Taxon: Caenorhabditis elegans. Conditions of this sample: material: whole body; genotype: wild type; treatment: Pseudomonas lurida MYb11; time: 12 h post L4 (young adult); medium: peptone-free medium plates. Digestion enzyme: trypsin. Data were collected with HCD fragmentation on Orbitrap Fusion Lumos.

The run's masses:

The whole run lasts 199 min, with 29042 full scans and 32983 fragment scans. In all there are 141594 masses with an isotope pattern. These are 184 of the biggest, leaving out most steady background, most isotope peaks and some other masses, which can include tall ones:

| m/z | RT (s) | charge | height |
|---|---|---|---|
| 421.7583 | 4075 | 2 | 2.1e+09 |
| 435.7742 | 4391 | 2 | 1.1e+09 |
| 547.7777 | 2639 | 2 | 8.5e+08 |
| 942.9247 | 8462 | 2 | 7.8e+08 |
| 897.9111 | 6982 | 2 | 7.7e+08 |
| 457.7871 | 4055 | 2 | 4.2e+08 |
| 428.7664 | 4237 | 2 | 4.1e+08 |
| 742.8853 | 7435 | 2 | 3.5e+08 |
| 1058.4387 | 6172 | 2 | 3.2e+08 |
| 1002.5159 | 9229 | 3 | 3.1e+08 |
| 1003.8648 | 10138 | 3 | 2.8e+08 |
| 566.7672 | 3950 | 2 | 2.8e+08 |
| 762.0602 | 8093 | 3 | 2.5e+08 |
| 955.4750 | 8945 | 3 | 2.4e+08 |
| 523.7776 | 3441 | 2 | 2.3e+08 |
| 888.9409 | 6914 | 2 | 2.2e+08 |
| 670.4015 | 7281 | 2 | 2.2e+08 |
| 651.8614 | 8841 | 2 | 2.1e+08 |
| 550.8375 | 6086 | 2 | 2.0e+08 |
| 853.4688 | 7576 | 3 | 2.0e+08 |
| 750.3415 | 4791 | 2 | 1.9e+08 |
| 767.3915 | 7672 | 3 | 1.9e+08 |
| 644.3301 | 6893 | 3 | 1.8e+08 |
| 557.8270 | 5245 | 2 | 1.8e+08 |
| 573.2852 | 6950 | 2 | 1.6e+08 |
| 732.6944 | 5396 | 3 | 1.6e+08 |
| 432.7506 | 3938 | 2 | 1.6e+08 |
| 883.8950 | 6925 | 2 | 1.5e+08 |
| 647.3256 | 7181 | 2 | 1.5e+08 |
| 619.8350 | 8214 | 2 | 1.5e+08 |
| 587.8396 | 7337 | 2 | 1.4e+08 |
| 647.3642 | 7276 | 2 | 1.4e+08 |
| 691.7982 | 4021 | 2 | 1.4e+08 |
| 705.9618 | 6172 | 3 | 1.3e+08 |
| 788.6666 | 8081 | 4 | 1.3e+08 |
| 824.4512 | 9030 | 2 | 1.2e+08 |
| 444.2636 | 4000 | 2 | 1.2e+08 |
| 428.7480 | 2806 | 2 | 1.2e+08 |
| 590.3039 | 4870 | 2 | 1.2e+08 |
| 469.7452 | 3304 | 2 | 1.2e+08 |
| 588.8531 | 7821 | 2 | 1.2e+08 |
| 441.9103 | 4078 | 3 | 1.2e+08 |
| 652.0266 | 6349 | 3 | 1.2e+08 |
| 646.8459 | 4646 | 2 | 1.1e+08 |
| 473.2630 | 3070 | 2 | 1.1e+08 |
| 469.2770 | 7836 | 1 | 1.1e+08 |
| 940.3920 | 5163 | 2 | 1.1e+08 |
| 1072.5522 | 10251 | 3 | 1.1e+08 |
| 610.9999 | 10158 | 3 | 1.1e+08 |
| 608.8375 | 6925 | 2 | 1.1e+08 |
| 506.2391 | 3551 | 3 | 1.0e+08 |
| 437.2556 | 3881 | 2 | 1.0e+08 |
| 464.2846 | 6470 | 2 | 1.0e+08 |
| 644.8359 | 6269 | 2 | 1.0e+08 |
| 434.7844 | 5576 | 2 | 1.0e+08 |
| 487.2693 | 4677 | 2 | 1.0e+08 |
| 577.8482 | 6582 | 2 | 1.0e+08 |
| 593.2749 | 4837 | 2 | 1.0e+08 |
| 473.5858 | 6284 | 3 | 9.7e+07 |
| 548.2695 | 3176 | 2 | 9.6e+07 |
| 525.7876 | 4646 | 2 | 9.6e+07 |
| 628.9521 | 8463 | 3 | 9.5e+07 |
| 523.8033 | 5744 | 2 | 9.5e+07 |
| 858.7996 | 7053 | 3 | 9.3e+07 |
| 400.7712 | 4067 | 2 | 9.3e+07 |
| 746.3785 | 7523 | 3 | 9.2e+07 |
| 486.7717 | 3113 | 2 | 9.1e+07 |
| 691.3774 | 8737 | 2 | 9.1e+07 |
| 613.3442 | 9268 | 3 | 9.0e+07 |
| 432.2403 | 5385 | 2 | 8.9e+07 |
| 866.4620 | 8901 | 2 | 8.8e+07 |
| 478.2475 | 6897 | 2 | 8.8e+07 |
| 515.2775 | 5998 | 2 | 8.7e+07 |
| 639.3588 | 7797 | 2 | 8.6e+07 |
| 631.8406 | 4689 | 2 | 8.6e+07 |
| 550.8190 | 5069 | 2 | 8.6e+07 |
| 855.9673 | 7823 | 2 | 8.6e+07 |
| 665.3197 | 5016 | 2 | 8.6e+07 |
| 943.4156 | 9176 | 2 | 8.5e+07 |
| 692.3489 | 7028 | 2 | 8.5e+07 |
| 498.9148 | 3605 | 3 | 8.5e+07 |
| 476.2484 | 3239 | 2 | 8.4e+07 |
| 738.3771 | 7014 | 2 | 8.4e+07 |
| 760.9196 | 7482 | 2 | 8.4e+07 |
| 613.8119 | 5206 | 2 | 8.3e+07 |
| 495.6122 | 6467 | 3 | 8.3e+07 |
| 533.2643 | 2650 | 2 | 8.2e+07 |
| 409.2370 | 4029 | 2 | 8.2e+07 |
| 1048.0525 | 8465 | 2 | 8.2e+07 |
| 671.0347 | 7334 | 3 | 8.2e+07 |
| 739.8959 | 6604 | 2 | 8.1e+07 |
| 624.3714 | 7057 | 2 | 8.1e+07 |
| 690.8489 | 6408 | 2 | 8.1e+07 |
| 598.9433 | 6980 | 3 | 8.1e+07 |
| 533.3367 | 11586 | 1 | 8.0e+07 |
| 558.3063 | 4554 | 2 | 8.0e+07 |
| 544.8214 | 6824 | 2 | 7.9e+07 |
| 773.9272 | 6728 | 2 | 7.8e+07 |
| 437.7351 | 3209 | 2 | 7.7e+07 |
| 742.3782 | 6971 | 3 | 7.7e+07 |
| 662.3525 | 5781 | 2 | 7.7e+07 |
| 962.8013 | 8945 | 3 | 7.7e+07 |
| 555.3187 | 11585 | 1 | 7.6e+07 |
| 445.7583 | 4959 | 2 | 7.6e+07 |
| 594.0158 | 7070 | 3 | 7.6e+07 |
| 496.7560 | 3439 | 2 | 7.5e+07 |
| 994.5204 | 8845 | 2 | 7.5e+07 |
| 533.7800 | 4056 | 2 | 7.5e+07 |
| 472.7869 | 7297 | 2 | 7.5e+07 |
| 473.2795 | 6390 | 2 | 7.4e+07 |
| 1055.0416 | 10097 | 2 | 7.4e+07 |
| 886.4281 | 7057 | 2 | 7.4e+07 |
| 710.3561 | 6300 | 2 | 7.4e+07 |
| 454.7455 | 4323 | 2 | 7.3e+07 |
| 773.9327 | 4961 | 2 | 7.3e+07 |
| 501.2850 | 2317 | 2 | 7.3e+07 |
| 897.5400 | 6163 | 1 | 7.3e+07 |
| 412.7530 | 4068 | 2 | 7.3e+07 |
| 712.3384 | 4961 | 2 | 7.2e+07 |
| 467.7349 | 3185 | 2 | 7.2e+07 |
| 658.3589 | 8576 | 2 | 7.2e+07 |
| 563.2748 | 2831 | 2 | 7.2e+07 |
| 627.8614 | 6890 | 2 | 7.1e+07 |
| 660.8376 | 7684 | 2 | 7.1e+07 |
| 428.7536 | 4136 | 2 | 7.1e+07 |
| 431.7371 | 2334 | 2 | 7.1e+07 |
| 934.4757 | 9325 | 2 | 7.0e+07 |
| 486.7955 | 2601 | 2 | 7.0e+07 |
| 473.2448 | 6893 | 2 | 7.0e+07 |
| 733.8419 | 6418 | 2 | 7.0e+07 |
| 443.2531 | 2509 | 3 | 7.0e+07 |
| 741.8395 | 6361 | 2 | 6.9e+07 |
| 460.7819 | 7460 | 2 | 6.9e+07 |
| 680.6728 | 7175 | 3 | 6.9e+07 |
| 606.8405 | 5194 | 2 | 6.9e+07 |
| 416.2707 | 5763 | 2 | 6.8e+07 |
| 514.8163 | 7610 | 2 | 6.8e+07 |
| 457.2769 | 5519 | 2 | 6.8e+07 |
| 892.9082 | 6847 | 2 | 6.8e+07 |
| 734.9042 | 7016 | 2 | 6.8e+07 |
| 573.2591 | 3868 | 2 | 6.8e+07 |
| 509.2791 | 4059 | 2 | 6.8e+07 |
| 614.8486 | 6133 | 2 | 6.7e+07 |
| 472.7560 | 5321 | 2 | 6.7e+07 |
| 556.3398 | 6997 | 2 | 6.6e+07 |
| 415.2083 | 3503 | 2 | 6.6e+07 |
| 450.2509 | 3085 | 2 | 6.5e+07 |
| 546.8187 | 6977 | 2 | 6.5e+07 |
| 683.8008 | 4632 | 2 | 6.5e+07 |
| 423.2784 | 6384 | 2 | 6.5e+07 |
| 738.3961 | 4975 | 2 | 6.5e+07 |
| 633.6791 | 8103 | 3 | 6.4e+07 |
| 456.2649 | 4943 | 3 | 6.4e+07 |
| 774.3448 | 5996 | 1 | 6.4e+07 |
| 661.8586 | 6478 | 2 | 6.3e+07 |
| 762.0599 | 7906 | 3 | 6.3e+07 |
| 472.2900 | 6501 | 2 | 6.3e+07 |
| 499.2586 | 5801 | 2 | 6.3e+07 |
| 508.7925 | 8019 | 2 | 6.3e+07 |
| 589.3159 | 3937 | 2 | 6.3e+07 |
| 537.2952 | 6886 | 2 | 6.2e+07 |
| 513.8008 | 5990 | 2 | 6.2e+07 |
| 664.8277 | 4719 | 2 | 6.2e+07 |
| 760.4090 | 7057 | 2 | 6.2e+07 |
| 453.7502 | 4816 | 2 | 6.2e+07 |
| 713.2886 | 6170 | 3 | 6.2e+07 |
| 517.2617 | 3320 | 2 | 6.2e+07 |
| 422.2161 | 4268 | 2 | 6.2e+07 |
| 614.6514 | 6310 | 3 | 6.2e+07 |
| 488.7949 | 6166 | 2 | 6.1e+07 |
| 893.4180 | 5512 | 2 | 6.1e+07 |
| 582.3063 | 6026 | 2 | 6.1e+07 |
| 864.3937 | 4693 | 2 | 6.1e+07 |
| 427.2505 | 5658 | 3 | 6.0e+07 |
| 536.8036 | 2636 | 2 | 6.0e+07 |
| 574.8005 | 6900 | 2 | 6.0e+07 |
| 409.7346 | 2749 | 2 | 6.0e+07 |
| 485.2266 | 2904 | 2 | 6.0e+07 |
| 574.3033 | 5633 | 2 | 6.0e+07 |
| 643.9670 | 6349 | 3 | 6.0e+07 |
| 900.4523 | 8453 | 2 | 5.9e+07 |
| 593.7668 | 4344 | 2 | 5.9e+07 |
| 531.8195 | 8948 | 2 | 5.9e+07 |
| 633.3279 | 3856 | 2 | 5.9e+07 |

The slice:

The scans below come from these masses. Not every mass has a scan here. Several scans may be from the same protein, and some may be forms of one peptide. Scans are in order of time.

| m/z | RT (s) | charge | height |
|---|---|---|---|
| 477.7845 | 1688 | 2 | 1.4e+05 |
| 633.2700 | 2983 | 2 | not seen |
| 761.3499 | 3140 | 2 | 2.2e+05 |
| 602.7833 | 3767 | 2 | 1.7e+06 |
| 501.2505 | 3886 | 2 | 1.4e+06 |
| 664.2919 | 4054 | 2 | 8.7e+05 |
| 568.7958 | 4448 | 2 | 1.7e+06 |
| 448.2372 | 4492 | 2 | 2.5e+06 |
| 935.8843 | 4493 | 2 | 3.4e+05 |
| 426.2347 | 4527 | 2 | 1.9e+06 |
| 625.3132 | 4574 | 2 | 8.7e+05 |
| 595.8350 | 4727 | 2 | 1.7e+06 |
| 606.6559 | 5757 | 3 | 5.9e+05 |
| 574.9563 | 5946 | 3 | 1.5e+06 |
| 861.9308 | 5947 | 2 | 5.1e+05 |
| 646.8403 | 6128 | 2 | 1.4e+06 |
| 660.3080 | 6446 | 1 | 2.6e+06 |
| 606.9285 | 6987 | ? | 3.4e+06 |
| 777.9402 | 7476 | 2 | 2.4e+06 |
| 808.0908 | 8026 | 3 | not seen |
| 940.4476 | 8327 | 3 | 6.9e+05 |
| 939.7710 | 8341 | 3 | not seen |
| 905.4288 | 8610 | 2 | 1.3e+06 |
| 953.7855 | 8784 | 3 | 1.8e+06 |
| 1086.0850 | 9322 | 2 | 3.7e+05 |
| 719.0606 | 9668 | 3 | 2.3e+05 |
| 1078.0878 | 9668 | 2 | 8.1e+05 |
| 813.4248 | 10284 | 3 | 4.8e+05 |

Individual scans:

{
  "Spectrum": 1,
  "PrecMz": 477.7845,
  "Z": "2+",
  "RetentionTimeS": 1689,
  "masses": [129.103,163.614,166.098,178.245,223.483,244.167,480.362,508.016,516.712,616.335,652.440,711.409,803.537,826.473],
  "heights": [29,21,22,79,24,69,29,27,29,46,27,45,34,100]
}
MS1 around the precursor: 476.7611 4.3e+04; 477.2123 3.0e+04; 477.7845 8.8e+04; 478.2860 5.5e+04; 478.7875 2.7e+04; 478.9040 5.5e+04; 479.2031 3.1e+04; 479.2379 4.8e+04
Annotation: y1-18 at 129.103, y2 at 244.167, y6 at 616.335, b7 at 711.409, y8 at 826.473
Likeliest peptide: KPLAATEPK, probability 90%

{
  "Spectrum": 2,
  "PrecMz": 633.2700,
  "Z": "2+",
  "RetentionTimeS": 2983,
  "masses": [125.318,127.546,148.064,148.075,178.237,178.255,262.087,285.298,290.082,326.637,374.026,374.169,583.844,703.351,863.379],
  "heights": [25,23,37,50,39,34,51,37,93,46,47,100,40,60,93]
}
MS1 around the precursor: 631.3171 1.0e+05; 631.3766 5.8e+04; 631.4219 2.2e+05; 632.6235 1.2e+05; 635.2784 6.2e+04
Annotation: a2 at 262.087, b2 at 290.082, y6 at 703.351, y7 at 863.379
Likeliest peptide: C(cam)EIC(cam)PTC(cam)PTK, probability 90%

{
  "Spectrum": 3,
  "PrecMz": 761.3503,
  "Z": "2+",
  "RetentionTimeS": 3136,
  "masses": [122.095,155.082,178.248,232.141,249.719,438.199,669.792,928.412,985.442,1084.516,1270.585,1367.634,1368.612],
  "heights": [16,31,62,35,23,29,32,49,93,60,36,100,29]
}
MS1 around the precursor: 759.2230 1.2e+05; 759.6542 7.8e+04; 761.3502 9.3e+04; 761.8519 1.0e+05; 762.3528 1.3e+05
Annotation: b2 at 155.082, y2 at 232.141, b5 at 438.199, y10 at 928.412, y11 at 985.442, y12 at 1084.516, y14 at 1270.585, y15 at 1367.634
Likeliest peptide: GPPGEVGPAGPSGDN(deam)GR, probability 85%

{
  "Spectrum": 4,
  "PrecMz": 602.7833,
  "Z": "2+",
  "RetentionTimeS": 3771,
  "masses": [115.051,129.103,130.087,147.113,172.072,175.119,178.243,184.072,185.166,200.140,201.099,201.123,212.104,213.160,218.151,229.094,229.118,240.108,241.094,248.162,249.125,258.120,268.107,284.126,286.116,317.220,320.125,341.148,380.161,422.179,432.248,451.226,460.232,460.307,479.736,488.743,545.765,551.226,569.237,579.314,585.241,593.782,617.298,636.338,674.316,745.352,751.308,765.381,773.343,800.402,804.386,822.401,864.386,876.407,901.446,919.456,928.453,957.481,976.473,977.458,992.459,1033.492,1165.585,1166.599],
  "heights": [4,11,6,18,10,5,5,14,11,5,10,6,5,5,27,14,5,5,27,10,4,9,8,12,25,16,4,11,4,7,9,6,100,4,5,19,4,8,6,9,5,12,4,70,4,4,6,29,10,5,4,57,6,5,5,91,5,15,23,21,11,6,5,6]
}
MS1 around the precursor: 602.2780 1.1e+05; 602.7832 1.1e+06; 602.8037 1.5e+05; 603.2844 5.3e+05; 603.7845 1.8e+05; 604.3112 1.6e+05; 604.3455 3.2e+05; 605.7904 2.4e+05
Annotation: b2 at 115.051, y1-18 at 129.103, y1-17 at 130.087, y1 at 147.113, b3 at 172.072, y2-18 at 200.140, a4 at 201.099, y2-17 at 201.123, int GGP at 212.104, y2 at 218.151, b4 at 229.094, a5 at 258.120, b5-18 at 268.107, int PGE at 284.126, b5 at 286.116, y3 at 317.220, int GFD at 320.125, int GPGE at 341.148, b7-18 at 422.179, y4 at 432.248, y9-18^2+ at 451.226, y9^2+ at 460.232, y10-18^2+ at 479.736, y10^2+ at 488.743, y12^2+ at 545.765, b8-18 at 551.226, b8 at 569.237, y5 at 579.314, p-18^2+ at 593.782, y6 at 636.338, y7 at 765.381, y8-18 at 804.386, y8 at 822.401, y9-18 at 901.446, y9 at 919.456, y10 at 976.473, y11 at 1033.492
Likeliest peptide: GGGGGPGEGFDVAK, probability 99%

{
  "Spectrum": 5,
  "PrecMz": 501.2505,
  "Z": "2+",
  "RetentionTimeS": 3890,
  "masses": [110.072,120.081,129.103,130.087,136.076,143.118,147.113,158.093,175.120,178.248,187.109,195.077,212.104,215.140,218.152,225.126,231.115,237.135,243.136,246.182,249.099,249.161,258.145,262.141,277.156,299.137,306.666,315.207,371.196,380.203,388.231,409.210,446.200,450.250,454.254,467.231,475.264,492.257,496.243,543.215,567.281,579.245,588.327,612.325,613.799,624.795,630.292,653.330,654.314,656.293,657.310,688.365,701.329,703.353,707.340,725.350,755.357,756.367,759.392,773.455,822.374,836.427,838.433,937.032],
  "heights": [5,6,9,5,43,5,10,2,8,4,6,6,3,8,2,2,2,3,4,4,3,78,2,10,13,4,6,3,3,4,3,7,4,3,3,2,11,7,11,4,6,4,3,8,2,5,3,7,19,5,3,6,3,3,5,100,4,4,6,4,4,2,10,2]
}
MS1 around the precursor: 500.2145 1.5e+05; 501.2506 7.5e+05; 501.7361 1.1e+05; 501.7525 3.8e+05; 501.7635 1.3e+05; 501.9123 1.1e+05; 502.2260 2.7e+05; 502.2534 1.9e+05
Annotation: F immonium at 120.081, y1-18 at 129.103, y1-17 at 130.087, Y immonium at 136.076, y1 at 147.113, a2 at 249.161, y2 at 262.141, b2 at 277.156, y3 at 409.210, y4 at 496.243, y5 at 567.281, y6 at 654.314, y7-18 at 707.340, y7 at 725.350, y8 at 838.433
Likeliest peptide: YIASASFDK, probability 99%

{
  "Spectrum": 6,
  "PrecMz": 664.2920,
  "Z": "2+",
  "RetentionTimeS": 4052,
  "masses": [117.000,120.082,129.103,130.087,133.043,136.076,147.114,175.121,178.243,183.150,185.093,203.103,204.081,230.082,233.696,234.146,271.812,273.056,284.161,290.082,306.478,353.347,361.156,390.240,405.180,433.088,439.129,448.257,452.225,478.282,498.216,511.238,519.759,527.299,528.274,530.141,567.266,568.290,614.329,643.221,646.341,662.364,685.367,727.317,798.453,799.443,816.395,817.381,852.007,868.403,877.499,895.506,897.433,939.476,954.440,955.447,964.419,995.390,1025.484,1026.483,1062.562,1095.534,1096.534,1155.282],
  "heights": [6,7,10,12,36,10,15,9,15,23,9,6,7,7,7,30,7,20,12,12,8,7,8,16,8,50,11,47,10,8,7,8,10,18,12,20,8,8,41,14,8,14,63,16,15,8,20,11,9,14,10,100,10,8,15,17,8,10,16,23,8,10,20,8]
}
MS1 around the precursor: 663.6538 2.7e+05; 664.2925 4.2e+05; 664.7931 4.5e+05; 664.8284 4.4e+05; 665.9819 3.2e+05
Annotation: y1-18 at 129.103, y1-17 at 130.087, C(cam) immonium at 133.043, y1 at 147.114, y2 at 234.146, b2 at 273.056, int EC(cam) at 290.082, y4 at 390.240, b3 at 433.088, y9^2+ at 448.257, y10-17^2+ at 519.759, y5 at 527.299, y10^2+ at 528.274, b4 at 530.141, y6 at 614.329, b5 at 643.221, y7 at 685.367, y8 at 798.453, y9-18 at 877.499, y9 at 895.506
Likeliest peptide: C(pyrocam)EC(cam)PLASHGVSK, probability 75%

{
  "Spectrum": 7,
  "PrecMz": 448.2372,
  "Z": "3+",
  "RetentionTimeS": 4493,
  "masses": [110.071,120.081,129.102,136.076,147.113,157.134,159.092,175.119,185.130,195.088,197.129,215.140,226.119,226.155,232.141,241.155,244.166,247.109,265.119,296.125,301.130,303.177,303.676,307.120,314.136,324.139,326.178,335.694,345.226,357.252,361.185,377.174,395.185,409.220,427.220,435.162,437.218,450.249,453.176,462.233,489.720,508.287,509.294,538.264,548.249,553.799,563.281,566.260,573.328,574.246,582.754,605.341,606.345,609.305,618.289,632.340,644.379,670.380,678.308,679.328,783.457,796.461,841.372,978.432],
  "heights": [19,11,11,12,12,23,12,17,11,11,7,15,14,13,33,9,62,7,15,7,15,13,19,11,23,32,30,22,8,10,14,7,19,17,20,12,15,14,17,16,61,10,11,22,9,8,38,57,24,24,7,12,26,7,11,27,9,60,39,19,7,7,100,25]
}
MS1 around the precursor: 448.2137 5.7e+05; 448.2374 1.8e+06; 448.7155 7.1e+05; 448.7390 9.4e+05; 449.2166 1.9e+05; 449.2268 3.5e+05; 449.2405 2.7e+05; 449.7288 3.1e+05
Annotation: no assignments
Likeliest peptide: no confident match

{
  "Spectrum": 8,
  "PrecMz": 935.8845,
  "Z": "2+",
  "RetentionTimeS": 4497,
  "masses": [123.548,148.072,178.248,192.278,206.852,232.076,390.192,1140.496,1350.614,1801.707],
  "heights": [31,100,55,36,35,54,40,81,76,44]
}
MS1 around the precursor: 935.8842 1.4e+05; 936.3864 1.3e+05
Annotation: b2 at 232.076, y4 at 390.192, y11 at 1140.496, y13 at 1350.614
Likeliest peptide: AC(cam)EC(cam)PISTDSC(cam)LSAN(deam)GK, probability 65%

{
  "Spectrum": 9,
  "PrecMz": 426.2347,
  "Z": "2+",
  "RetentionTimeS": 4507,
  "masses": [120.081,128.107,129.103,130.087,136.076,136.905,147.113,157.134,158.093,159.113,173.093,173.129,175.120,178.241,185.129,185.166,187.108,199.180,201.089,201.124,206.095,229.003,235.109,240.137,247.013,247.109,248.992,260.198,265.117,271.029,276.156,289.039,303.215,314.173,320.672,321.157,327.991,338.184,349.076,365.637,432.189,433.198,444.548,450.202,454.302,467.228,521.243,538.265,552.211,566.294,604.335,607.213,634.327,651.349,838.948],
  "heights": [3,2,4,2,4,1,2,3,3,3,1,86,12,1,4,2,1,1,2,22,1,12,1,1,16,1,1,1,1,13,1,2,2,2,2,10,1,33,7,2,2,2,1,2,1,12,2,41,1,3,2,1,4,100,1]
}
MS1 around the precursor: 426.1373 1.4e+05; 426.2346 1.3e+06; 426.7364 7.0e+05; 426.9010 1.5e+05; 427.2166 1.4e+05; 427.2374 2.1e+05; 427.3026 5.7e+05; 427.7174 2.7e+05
Annotation: Y immonium at 136.076, int LA-28 at 157.134, y1-17 at 158.093, int AE-28 at 173.093, a2 at 173.129, y1 at 175.120, int LA at 185.129, int AE at 201.089, b2 at 201.124, int LAE at 314.173, y2-17 at 321.157, y2 at 338.184, y3-17 at 450.202, y3 at 467.228, y4-17 at 521.243, y4 at 538.265, y5-17 at 634.327, y5 at 651.349
Likeliest peptide: SILAEYR, probability 99%

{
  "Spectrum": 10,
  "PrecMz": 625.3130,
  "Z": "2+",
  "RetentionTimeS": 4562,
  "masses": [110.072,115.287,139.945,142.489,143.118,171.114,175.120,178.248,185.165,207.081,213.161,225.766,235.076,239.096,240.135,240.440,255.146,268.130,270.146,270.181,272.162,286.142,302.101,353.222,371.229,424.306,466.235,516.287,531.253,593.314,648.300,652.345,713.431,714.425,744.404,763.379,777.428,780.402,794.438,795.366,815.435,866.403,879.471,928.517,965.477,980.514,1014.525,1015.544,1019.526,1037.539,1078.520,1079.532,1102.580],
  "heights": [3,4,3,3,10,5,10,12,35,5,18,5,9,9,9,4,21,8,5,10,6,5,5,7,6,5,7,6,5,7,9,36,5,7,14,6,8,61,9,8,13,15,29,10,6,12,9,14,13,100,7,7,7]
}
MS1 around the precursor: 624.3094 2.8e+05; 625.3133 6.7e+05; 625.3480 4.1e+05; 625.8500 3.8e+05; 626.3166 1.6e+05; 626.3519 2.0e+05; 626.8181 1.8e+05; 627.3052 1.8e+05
Annotation: y1 at 175.120, a2 at 207.081, b2 at 235.076, y4 at 516.287, p-64^2+ at 593.314, y6 at 744.404, y7 at 815.435, y8 at 928.517, y9 at 1015.544, y10 at 1102.580
Likeliest peptide: M(ox)SSLAEVNLNR, probability 90%
Probably mixed in: VLGTVQSVQYR (2+), giving b2 at 213.161, b3 at 270.181, b4 at 371.229, y6 at 780.402, y7 at 879.471, y8 at 980.514, y9 at 1037.539

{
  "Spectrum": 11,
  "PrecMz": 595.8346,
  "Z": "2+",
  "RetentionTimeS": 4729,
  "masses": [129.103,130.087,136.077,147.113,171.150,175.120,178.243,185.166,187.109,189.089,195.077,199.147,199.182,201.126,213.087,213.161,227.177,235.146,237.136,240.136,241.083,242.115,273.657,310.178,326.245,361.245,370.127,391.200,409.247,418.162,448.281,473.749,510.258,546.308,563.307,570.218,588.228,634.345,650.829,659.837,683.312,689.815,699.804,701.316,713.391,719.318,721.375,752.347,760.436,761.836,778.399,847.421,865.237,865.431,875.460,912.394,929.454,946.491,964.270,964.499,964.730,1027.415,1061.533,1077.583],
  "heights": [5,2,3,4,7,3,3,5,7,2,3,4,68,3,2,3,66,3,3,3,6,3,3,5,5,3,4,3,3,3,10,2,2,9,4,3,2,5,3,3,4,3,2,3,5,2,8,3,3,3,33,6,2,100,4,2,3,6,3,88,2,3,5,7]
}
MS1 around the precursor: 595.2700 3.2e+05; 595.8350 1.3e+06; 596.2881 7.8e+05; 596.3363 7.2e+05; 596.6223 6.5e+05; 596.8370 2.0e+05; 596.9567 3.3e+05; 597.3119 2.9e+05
Annotation: y1-18 at 129.103, y1-17 at 130.087, y1 at 147.113, int LV-28 at 185.166, int VS at 187.109, int ST at 189.089, a2 at 199.182, int LV at 213.161, b2 at 227.177, b3 at 326.245, y3 at 361.245, y4 at 448.281, y10-18^2+ at 473.749, y5 at 563.307, y6 at 634.345, y7 at 721.375, y8 at 778.399, y9-18 at 847.421, y9 at 865.431, y10-18 at 946.491, y10 at 964.499, y11 at 1077.583
Likeliest peptide: LLVSGSADSTLK, probability 99%

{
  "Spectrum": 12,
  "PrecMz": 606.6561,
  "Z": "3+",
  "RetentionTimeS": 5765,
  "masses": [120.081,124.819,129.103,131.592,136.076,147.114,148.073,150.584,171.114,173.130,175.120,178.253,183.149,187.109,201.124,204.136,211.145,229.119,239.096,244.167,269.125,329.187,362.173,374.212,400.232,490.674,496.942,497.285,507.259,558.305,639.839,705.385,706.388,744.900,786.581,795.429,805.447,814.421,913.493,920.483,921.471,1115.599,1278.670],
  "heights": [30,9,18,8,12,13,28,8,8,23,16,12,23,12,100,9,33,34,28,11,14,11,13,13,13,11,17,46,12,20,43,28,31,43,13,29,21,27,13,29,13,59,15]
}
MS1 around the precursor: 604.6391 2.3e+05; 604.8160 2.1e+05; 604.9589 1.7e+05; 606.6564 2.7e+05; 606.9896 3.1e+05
Annotation: y1-18 at 129.103, Y immonium at 136.076, y1 at 147.114, a2 at 201.124, b2 at 229.119, int PIY at 374.212, y13^3+ at 496.942, y10^2+ at 558.305, y11^2+ at 639.839, y13^2+ at 744.900, y14^2+ at 795.429, y8-18 at 913.493, y10 at 1115.599, y11 at 1278.670
Likeliest peptide: DITPIYPSKEEEVAVK, probability 90%

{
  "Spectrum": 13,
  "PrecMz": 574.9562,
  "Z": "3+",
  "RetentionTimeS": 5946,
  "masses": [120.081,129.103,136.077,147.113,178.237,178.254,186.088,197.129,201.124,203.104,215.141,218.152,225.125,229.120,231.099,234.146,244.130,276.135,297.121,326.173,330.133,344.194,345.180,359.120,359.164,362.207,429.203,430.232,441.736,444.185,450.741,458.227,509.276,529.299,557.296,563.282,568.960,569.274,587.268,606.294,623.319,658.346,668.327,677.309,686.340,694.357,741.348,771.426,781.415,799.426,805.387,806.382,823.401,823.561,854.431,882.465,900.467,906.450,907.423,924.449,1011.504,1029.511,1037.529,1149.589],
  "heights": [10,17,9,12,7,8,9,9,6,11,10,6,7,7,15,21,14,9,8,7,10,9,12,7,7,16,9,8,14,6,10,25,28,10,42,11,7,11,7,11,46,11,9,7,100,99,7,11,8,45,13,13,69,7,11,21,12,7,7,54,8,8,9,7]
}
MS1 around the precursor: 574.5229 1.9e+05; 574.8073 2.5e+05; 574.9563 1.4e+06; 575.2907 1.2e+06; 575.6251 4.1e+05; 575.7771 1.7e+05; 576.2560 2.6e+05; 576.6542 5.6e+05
Annotation: F immonium at 120.081, y1-18 at 129.103, y1 at 147.113, int AN at 186.088, int LT-18 at 197.129, int VE-28 at 201.124, int TE-28 at 203.104, int LT at 215.141, int VE at 229.120, int TE at 231.099, y2 at 234.146, b2 at 244.130, int FQ at 276.135, int DDV at 330.133, y3-18 at 344.194, y3-17 at 345.180, y3 at 362.207, int DDVV at 429.203, a4 at 430.232, b8-18^2+ at 441.736, b8^2+ at 450.741, b4 at 458.227, y4 at 509.276, a5 at 529.299, b5 at 557.296, p-18^3+ at 568.960, y5-17 at 606.294, y5 at 623.319, a6 at 658.346, b6-18 at 668.327, b6 at 686.340, y6 at 694.357, a7 at 771.426, b7-18 at 781.415, b7 at 799.426, y7-18 at 805.387, y7 at 823.401, b8-18 at 882.465, b8 at 900.467, y8-17 at 907.423, y8 at 924.449, b9-18 at 1011.504, b9 at 1029.511, y9 at 1037.529
Likeliest peptide: KDDVVELTEANFQSK, probability 99%

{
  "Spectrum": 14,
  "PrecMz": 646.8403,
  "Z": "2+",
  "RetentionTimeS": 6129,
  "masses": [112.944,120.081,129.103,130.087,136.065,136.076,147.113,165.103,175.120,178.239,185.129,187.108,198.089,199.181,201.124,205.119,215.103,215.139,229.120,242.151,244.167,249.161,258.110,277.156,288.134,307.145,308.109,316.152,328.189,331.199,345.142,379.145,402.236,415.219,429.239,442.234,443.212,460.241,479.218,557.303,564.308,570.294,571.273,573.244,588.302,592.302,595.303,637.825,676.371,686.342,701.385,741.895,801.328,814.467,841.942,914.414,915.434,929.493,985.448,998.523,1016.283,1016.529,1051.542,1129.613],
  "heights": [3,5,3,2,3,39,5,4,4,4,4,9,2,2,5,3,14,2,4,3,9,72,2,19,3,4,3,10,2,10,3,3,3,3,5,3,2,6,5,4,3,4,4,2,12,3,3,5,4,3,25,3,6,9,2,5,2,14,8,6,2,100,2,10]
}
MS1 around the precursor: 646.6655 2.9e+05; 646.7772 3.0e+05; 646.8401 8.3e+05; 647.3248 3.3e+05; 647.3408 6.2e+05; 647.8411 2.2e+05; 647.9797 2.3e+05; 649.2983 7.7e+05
Annotation: y1-18 at 129.103, y1-17 at 130.087, Y immonium at 136.076, y1 at 147.113, int LS at 201.124, int DI at 229.120, int IQ at 242.151, y2 at 244.167, a2 at 249.161, int QE at 258.110, b2 at 277.156, int LSD at 316.152, y3 at 331.199, int QES at 345.142, int LSDI at 429.239, y4-18 at 442.234, y4-17 at 443.212, y4 at 460.241, b4 at 479.218, a5 at 564.308, y5-18 at 570.294, y5-17 at 571.273, y5 at 588.302, b5 at 592.302, y6 at 701.385, y7 at 814.467, y8 at 929.493, y9-18 at 998.523, y9 at 1016.529, y10 at 1129.613
Likeliest peptide: YLSDIIQESPK, probability 99%

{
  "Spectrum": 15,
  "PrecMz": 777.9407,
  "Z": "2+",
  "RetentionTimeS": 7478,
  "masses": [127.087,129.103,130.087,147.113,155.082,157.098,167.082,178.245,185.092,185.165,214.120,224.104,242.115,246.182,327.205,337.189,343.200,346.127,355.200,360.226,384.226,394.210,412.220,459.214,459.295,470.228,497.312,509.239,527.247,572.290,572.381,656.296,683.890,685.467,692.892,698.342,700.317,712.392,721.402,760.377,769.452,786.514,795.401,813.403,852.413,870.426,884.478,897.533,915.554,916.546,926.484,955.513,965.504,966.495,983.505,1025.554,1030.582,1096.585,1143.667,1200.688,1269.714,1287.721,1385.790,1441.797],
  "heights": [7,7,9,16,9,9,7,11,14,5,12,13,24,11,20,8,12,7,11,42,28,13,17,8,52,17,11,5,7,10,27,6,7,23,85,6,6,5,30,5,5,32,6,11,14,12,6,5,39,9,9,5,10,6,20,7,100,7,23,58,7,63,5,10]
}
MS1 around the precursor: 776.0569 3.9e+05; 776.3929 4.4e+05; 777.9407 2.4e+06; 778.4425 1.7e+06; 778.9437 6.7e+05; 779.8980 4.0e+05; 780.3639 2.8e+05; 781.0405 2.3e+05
Annotation: int GP-28 at 127.087, y1-18 at 129.103, y1-17 at 130.087, y1 at 147.113, int GP at 155.082, int PS-28 at 157.098, int PS-18 at 167.082, int PS at 185.092, int VN at 214.120, int GPS-18 at 224.104, int GPS at 242.115, y2 at 246.182, a4 at 327.205, b4-18 at 337.189, y3-17 at 343.200, int DET at 346.127, b4 at 355.200, y3 at 360.226, a5 at 384.226, b5-18 at 394.210, b5 at 412.220, int LDET at 459.214, y4 at 459.295, int PSGLD at 470.228, y5 at 572.381, y13-18^2+ at 683.890, y6 at 685.467, y13^2+ at 692.892, y14-18^2+ at 712.392, y14^2+ at 721.402, y7 at 786.514, b9-18 at 852.413, b9 at 870.426, y8 at 915.554, a10 at 955.513, b10-18 at 965.504, b10 at 983.505, y9 at 1030.582, b11 at 1096.585, y10 at 1143.667, y11 at 1200.688, y12-18 at 1269.714, y12 at 1287.721, y14 at 1441.797
Likeliest peptide: IGPSGLDETLIVNVK, probability 99%

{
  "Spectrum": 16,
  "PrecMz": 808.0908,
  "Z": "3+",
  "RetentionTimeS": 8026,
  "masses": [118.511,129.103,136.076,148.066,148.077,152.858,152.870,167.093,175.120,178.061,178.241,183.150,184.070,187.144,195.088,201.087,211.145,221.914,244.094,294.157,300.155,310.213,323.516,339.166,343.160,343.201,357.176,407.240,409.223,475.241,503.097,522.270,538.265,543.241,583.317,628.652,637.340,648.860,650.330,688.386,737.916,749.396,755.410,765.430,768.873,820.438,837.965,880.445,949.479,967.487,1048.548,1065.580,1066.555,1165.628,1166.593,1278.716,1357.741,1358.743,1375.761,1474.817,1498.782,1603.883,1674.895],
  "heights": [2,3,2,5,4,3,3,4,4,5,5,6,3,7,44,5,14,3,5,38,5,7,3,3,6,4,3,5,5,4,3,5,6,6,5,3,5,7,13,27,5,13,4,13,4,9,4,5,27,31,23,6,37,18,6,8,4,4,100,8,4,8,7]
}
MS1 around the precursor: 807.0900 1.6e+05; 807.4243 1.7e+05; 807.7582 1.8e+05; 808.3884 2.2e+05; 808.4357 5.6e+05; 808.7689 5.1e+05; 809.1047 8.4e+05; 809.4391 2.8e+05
Annotation: no assignments
Likeliest peptide: none found
Part of the spectrum fits: GHVIDQVAEVPLVVSDKVESFR (3+), giving y1 at 175.120, b2 at 195.088, b3 at 294.157, b4 at 407.240, b5 at 522.270, y4 at 538.265, b6 at 650.330, b7 at 749.396, y6 at 765.430, b9 at 949.479, y8 at 967.487, b10 at 1048.548, y9 at 1066.555, y10 at 1165.628, b13 at 1357.741, y12 at 1375.761, y13 at 1474.817

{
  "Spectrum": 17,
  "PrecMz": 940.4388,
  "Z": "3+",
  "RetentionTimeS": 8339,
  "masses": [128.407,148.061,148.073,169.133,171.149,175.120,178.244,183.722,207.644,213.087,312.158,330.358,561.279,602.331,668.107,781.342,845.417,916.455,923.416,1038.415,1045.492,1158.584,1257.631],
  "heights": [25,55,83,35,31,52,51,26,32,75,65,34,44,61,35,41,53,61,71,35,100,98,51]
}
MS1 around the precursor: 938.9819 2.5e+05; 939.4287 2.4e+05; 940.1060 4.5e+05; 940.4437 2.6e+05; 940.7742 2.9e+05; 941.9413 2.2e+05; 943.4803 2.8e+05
Annotation: a2 at 169.133, y1 at 175.120, int PD at 213.087, b3 at 312.158, y5 at 602.331, y7 at 845.417, y8 at 916.455, y9 at 1045.492, y10 at 1158.584
Likeliest peptide: VPDVGSSVEHYTEC(cam)VIEAQDNIAER selected as M+2, probability 90%

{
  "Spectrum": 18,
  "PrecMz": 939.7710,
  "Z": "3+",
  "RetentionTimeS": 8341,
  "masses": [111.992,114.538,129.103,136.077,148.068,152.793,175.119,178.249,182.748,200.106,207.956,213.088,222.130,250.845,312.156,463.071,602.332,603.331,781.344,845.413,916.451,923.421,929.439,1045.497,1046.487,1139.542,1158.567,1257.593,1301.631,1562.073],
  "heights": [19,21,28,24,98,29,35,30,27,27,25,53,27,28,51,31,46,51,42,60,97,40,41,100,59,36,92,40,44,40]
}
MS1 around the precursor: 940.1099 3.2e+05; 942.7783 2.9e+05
Annotation: Y immonium at 136.077, y1 at 175.119, int PD at 213.088, b3 at 312.156, y5 at 602.332, y7 at 845.413, y8 at 916.451, y9 at 1045.497, y10 at 1158.567, b23^2+ at 1257.593
Likeliest peptide: VPDVGSSVEHYTEC(cam)VIEAQDNIAER, probability 90%

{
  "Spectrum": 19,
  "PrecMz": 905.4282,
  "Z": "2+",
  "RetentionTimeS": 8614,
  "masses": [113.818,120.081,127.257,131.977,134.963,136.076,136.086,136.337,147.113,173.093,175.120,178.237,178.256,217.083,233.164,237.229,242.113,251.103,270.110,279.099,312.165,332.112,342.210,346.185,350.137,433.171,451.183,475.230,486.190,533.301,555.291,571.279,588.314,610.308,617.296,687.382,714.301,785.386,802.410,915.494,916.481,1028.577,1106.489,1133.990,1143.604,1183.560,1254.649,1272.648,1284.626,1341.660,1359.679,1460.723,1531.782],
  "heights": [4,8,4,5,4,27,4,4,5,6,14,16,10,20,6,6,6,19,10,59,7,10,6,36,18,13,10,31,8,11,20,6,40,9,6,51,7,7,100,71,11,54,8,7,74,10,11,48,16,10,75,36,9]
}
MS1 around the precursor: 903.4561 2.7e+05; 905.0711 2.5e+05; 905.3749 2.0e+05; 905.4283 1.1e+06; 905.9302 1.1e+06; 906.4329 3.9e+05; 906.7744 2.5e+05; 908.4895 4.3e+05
Annotation: Y immonium at 136.076, int AT at 173.093, y1 at 175.120, int SE at 217.083, a2 at 251.103, b2 at 279.099, int SED at 332.112, y3 at 346.185, b3 at 350.137, b4-18 at 433.171, b4 at 451.183, y4 at 475.230, y5 at 588.314, y6 at 687.382, y7-17 at 785.386, y7 at 802.410, y8 at 915.494, y9 at 1028.577, y10 at 1143.604, y11-18 at 1254.649, y11 at 1272.648, y12-18 at 1341.660, y12 at 1359.679, y13 at 1460.723, y14 at 1531.782
Likeliest peptide: YDATSEDLIDVIEGNR, probability 99%

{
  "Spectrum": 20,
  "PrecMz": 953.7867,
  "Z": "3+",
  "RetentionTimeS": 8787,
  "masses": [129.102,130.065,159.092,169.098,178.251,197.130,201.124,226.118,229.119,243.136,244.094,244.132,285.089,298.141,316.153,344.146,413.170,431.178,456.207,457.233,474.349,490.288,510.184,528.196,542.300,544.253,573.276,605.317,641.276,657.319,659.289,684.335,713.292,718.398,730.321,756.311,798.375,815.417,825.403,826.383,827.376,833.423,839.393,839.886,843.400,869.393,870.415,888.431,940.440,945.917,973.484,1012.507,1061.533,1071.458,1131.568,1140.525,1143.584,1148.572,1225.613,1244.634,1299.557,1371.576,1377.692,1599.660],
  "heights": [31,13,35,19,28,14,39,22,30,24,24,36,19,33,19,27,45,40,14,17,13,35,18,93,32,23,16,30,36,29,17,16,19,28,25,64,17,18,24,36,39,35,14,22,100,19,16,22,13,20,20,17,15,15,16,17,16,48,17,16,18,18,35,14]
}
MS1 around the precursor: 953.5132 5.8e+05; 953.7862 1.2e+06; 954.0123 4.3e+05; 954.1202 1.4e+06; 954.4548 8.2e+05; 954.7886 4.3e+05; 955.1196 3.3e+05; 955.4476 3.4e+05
Annotation: W immonium at 159.092, y2-18 at 243.136, int DGA at 244.094, int PAE at 298.141, int DDI at 344.146, int DLSD at 431.178, y4 at 490.288, int PAEDD at 528.196, y5 at 605.317, b6-18 at 641.276, b6 at 659.289, b7-17 at 713.292, y6 at 718.398, b7 at 730.321, y7-18 at 815.417, b8-18 at 825.403, b8-17 at 826.383, y7 at 833.423, b8 at 843.400, b9 at 940.440, y9 at 1061.533, b20^2+ at 1071.458, b11 at 1140.525, y10 at 1148.572, y11-17 at 1244.634
Likeliest peptide: WDGKDGALPAEDDIDLSDIDLDKTEL, probability 90%

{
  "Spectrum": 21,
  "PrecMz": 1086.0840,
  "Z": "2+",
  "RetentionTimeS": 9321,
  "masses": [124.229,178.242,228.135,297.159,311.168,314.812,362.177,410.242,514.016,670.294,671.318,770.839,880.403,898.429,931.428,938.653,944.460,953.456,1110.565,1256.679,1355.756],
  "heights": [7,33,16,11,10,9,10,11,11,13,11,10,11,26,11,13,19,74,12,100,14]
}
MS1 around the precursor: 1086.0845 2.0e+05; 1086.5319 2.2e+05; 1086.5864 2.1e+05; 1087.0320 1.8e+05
Annotation: b3 at 228.135, int LTM(ox) at 362.177, y11 at 1256.679, y12 at 1355.756
Likeliest peptide: GGINLTM(ox)LVPQSELDLDLVK, probability 60%

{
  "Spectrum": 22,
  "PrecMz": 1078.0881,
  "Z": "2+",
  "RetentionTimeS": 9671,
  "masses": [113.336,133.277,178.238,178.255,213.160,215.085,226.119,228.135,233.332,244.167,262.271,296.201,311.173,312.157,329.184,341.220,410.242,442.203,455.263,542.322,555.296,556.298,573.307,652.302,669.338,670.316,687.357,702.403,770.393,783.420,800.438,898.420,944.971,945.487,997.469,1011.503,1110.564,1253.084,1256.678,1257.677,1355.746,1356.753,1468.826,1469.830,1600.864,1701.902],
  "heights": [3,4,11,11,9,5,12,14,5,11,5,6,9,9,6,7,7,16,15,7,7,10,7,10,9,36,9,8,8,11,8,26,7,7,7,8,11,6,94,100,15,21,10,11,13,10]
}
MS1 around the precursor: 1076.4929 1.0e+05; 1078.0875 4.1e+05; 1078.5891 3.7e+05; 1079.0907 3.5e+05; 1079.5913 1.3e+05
Annotation: b3 at 228.135, int NLT-18 at 311.173, int NLT at 329.184, int INL at 341.220, b5 at 455.263, b7-18 at 669.338, b7-17 at 670.316, b7 at 687.357, y6 at 702.403, b8-17 at 783.420, b8 at 800.438, y11 at 1256.678, y11 isotope at 1257.677, y12 at 1355.746, y12 isotope at 1356.753, y13 at 1468.826, y13 isotope at 1469.830
Likeliest peptide: GGINLTMLVPQSELDLDLVK, probability 90%

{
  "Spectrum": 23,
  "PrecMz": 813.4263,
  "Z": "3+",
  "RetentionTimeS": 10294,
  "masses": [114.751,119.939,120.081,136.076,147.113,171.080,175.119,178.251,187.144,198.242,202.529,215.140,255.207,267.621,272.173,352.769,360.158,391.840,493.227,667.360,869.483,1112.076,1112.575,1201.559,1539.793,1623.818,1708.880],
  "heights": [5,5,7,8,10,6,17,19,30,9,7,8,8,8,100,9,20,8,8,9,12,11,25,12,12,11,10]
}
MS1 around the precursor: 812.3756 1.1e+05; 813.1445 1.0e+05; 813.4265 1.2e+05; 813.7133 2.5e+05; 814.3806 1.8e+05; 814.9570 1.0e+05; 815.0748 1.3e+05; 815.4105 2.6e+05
Annotation: no assignments
Likeliest peptide: unidentified

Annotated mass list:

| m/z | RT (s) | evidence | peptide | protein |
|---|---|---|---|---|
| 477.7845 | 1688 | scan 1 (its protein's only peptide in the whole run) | KPLAATEPK | hut-1 (rests on one peptide) |
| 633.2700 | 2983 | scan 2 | C(cam)EIC(cam)PTC(cam)PTK | pat-3 |
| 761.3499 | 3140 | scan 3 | GPPGEVGPAGPSGDN(deam)GR | col-140 |
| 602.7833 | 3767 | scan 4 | GGGGGPGEGFDVAK | Developmentally-regulated GTP-binding protein 1 (G5EGL2) |
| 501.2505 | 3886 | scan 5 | YIASASFDK | gldi-1 |
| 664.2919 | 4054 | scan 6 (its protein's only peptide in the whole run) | C(pyrocam)EC(cam)PLASHGVSK (uncertain) | C05D9.3, if the peptide is right (rests on one peptide) |
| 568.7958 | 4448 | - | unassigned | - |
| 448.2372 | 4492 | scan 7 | unassigned | - |
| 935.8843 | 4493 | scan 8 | AC(cam)EC(cam)PISTDSC(cam)LSAN(deam)GK (uncertain) | pat-3, if the peptide is right |
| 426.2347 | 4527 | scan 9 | SILAEYR | Developmentally-regulated GTP-binding protein 1 (G5EGL2) |
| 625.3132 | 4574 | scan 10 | M(ox)SSLAEVNLNR | F-box associated domain-containing protein (Q9XUR4) |
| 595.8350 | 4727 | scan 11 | LLVSGSADSTLK | gldi-1 |
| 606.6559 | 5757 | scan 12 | DITPIYPSKEEEVAVK | fnta-1 |
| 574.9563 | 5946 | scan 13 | KDDVVELTEANFQSK | pdi-6 |
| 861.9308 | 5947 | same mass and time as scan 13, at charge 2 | KDDVVELTEANFQSK | pdi-6 |
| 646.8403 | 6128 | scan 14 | YLSDIIQESPK | fnta-1 |
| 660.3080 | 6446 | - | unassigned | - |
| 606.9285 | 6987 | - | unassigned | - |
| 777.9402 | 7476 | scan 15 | IGPSGLDETLIVNVK | pat-3 |
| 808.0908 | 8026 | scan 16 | unassigned | - |
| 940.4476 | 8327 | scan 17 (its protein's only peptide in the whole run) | VPDVGSSVEHYTEC(cam)VIEAQDNIAER selected as M+2 | crn-3 (rests on one peptide) |
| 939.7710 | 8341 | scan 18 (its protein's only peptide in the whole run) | VPDVGSSVEHYTEC(cam)VIEAQDNIAER | crn-3 (rests on one peptide) |
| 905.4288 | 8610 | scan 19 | YDATSEDLIDVIEGNR | Developmentally-regulated GTP-binding protein 1 (G5EGL2) |
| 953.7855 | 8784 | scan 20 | WDGKDGALPAEDDIDLSDIDLDKTEL | pdi-6 |
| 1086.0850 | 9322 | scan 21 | GGINLTM(ox)LVPQSELDLDLVK (uncertain) | Developmentally-regulated GTP-binding protein 1 (G5EGL2), if the peptide is right |
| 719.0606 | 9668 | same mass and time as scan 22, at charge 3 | GGINLTMLVPQSELDLDLVK | Developmentally-regulated GTP-binding protein 1 (G5EGL2) |
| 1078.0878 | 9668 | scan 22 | GGINLTMLVPQSELDLDLVK | Developmentally-regulated GTP-binding protein 1 (G5EGL2) |
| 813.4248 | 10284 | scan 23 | unassigned | - |

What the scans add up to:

- Scans 2 and 15: 2 peptides of Integrin beta pat-3 (pat-3, Q27874). These scans cover residues 455-469 and 644-653 of its 809 residues. Scan 8 may belong here too.
- Scans 4, 9, 19 and 22: 4 peptides of Developmentally-regulated GTP-binding protein 1 (CELE_T28D6.6, G5EGL2). These scans cover residues 46-59, 185-211 and 221-236 of its 366 residues. Scan 21 may belong here too.
- Scans 5 and 11: 2 peptides of NLE domain-containing protein (gldi-1, Q9TYV3). These scans cover residues 374-382 and 416-427 of its 473 residues.
- Scans 12 and 14: 2 peptides of Protein farnesyltransferase/geranylgeranyltransferase type-1 subunit alpha (fnta-1, O44501). These scans cover residues 20-35 and 100-110 of its 328 residues.
- Scans 13 and 20: 2 peptides of Protein disulfide-isomerase A6 homolog (pdi-6, Q11067). These scans cover residues 23-37 and 415-440 of its 440 residues.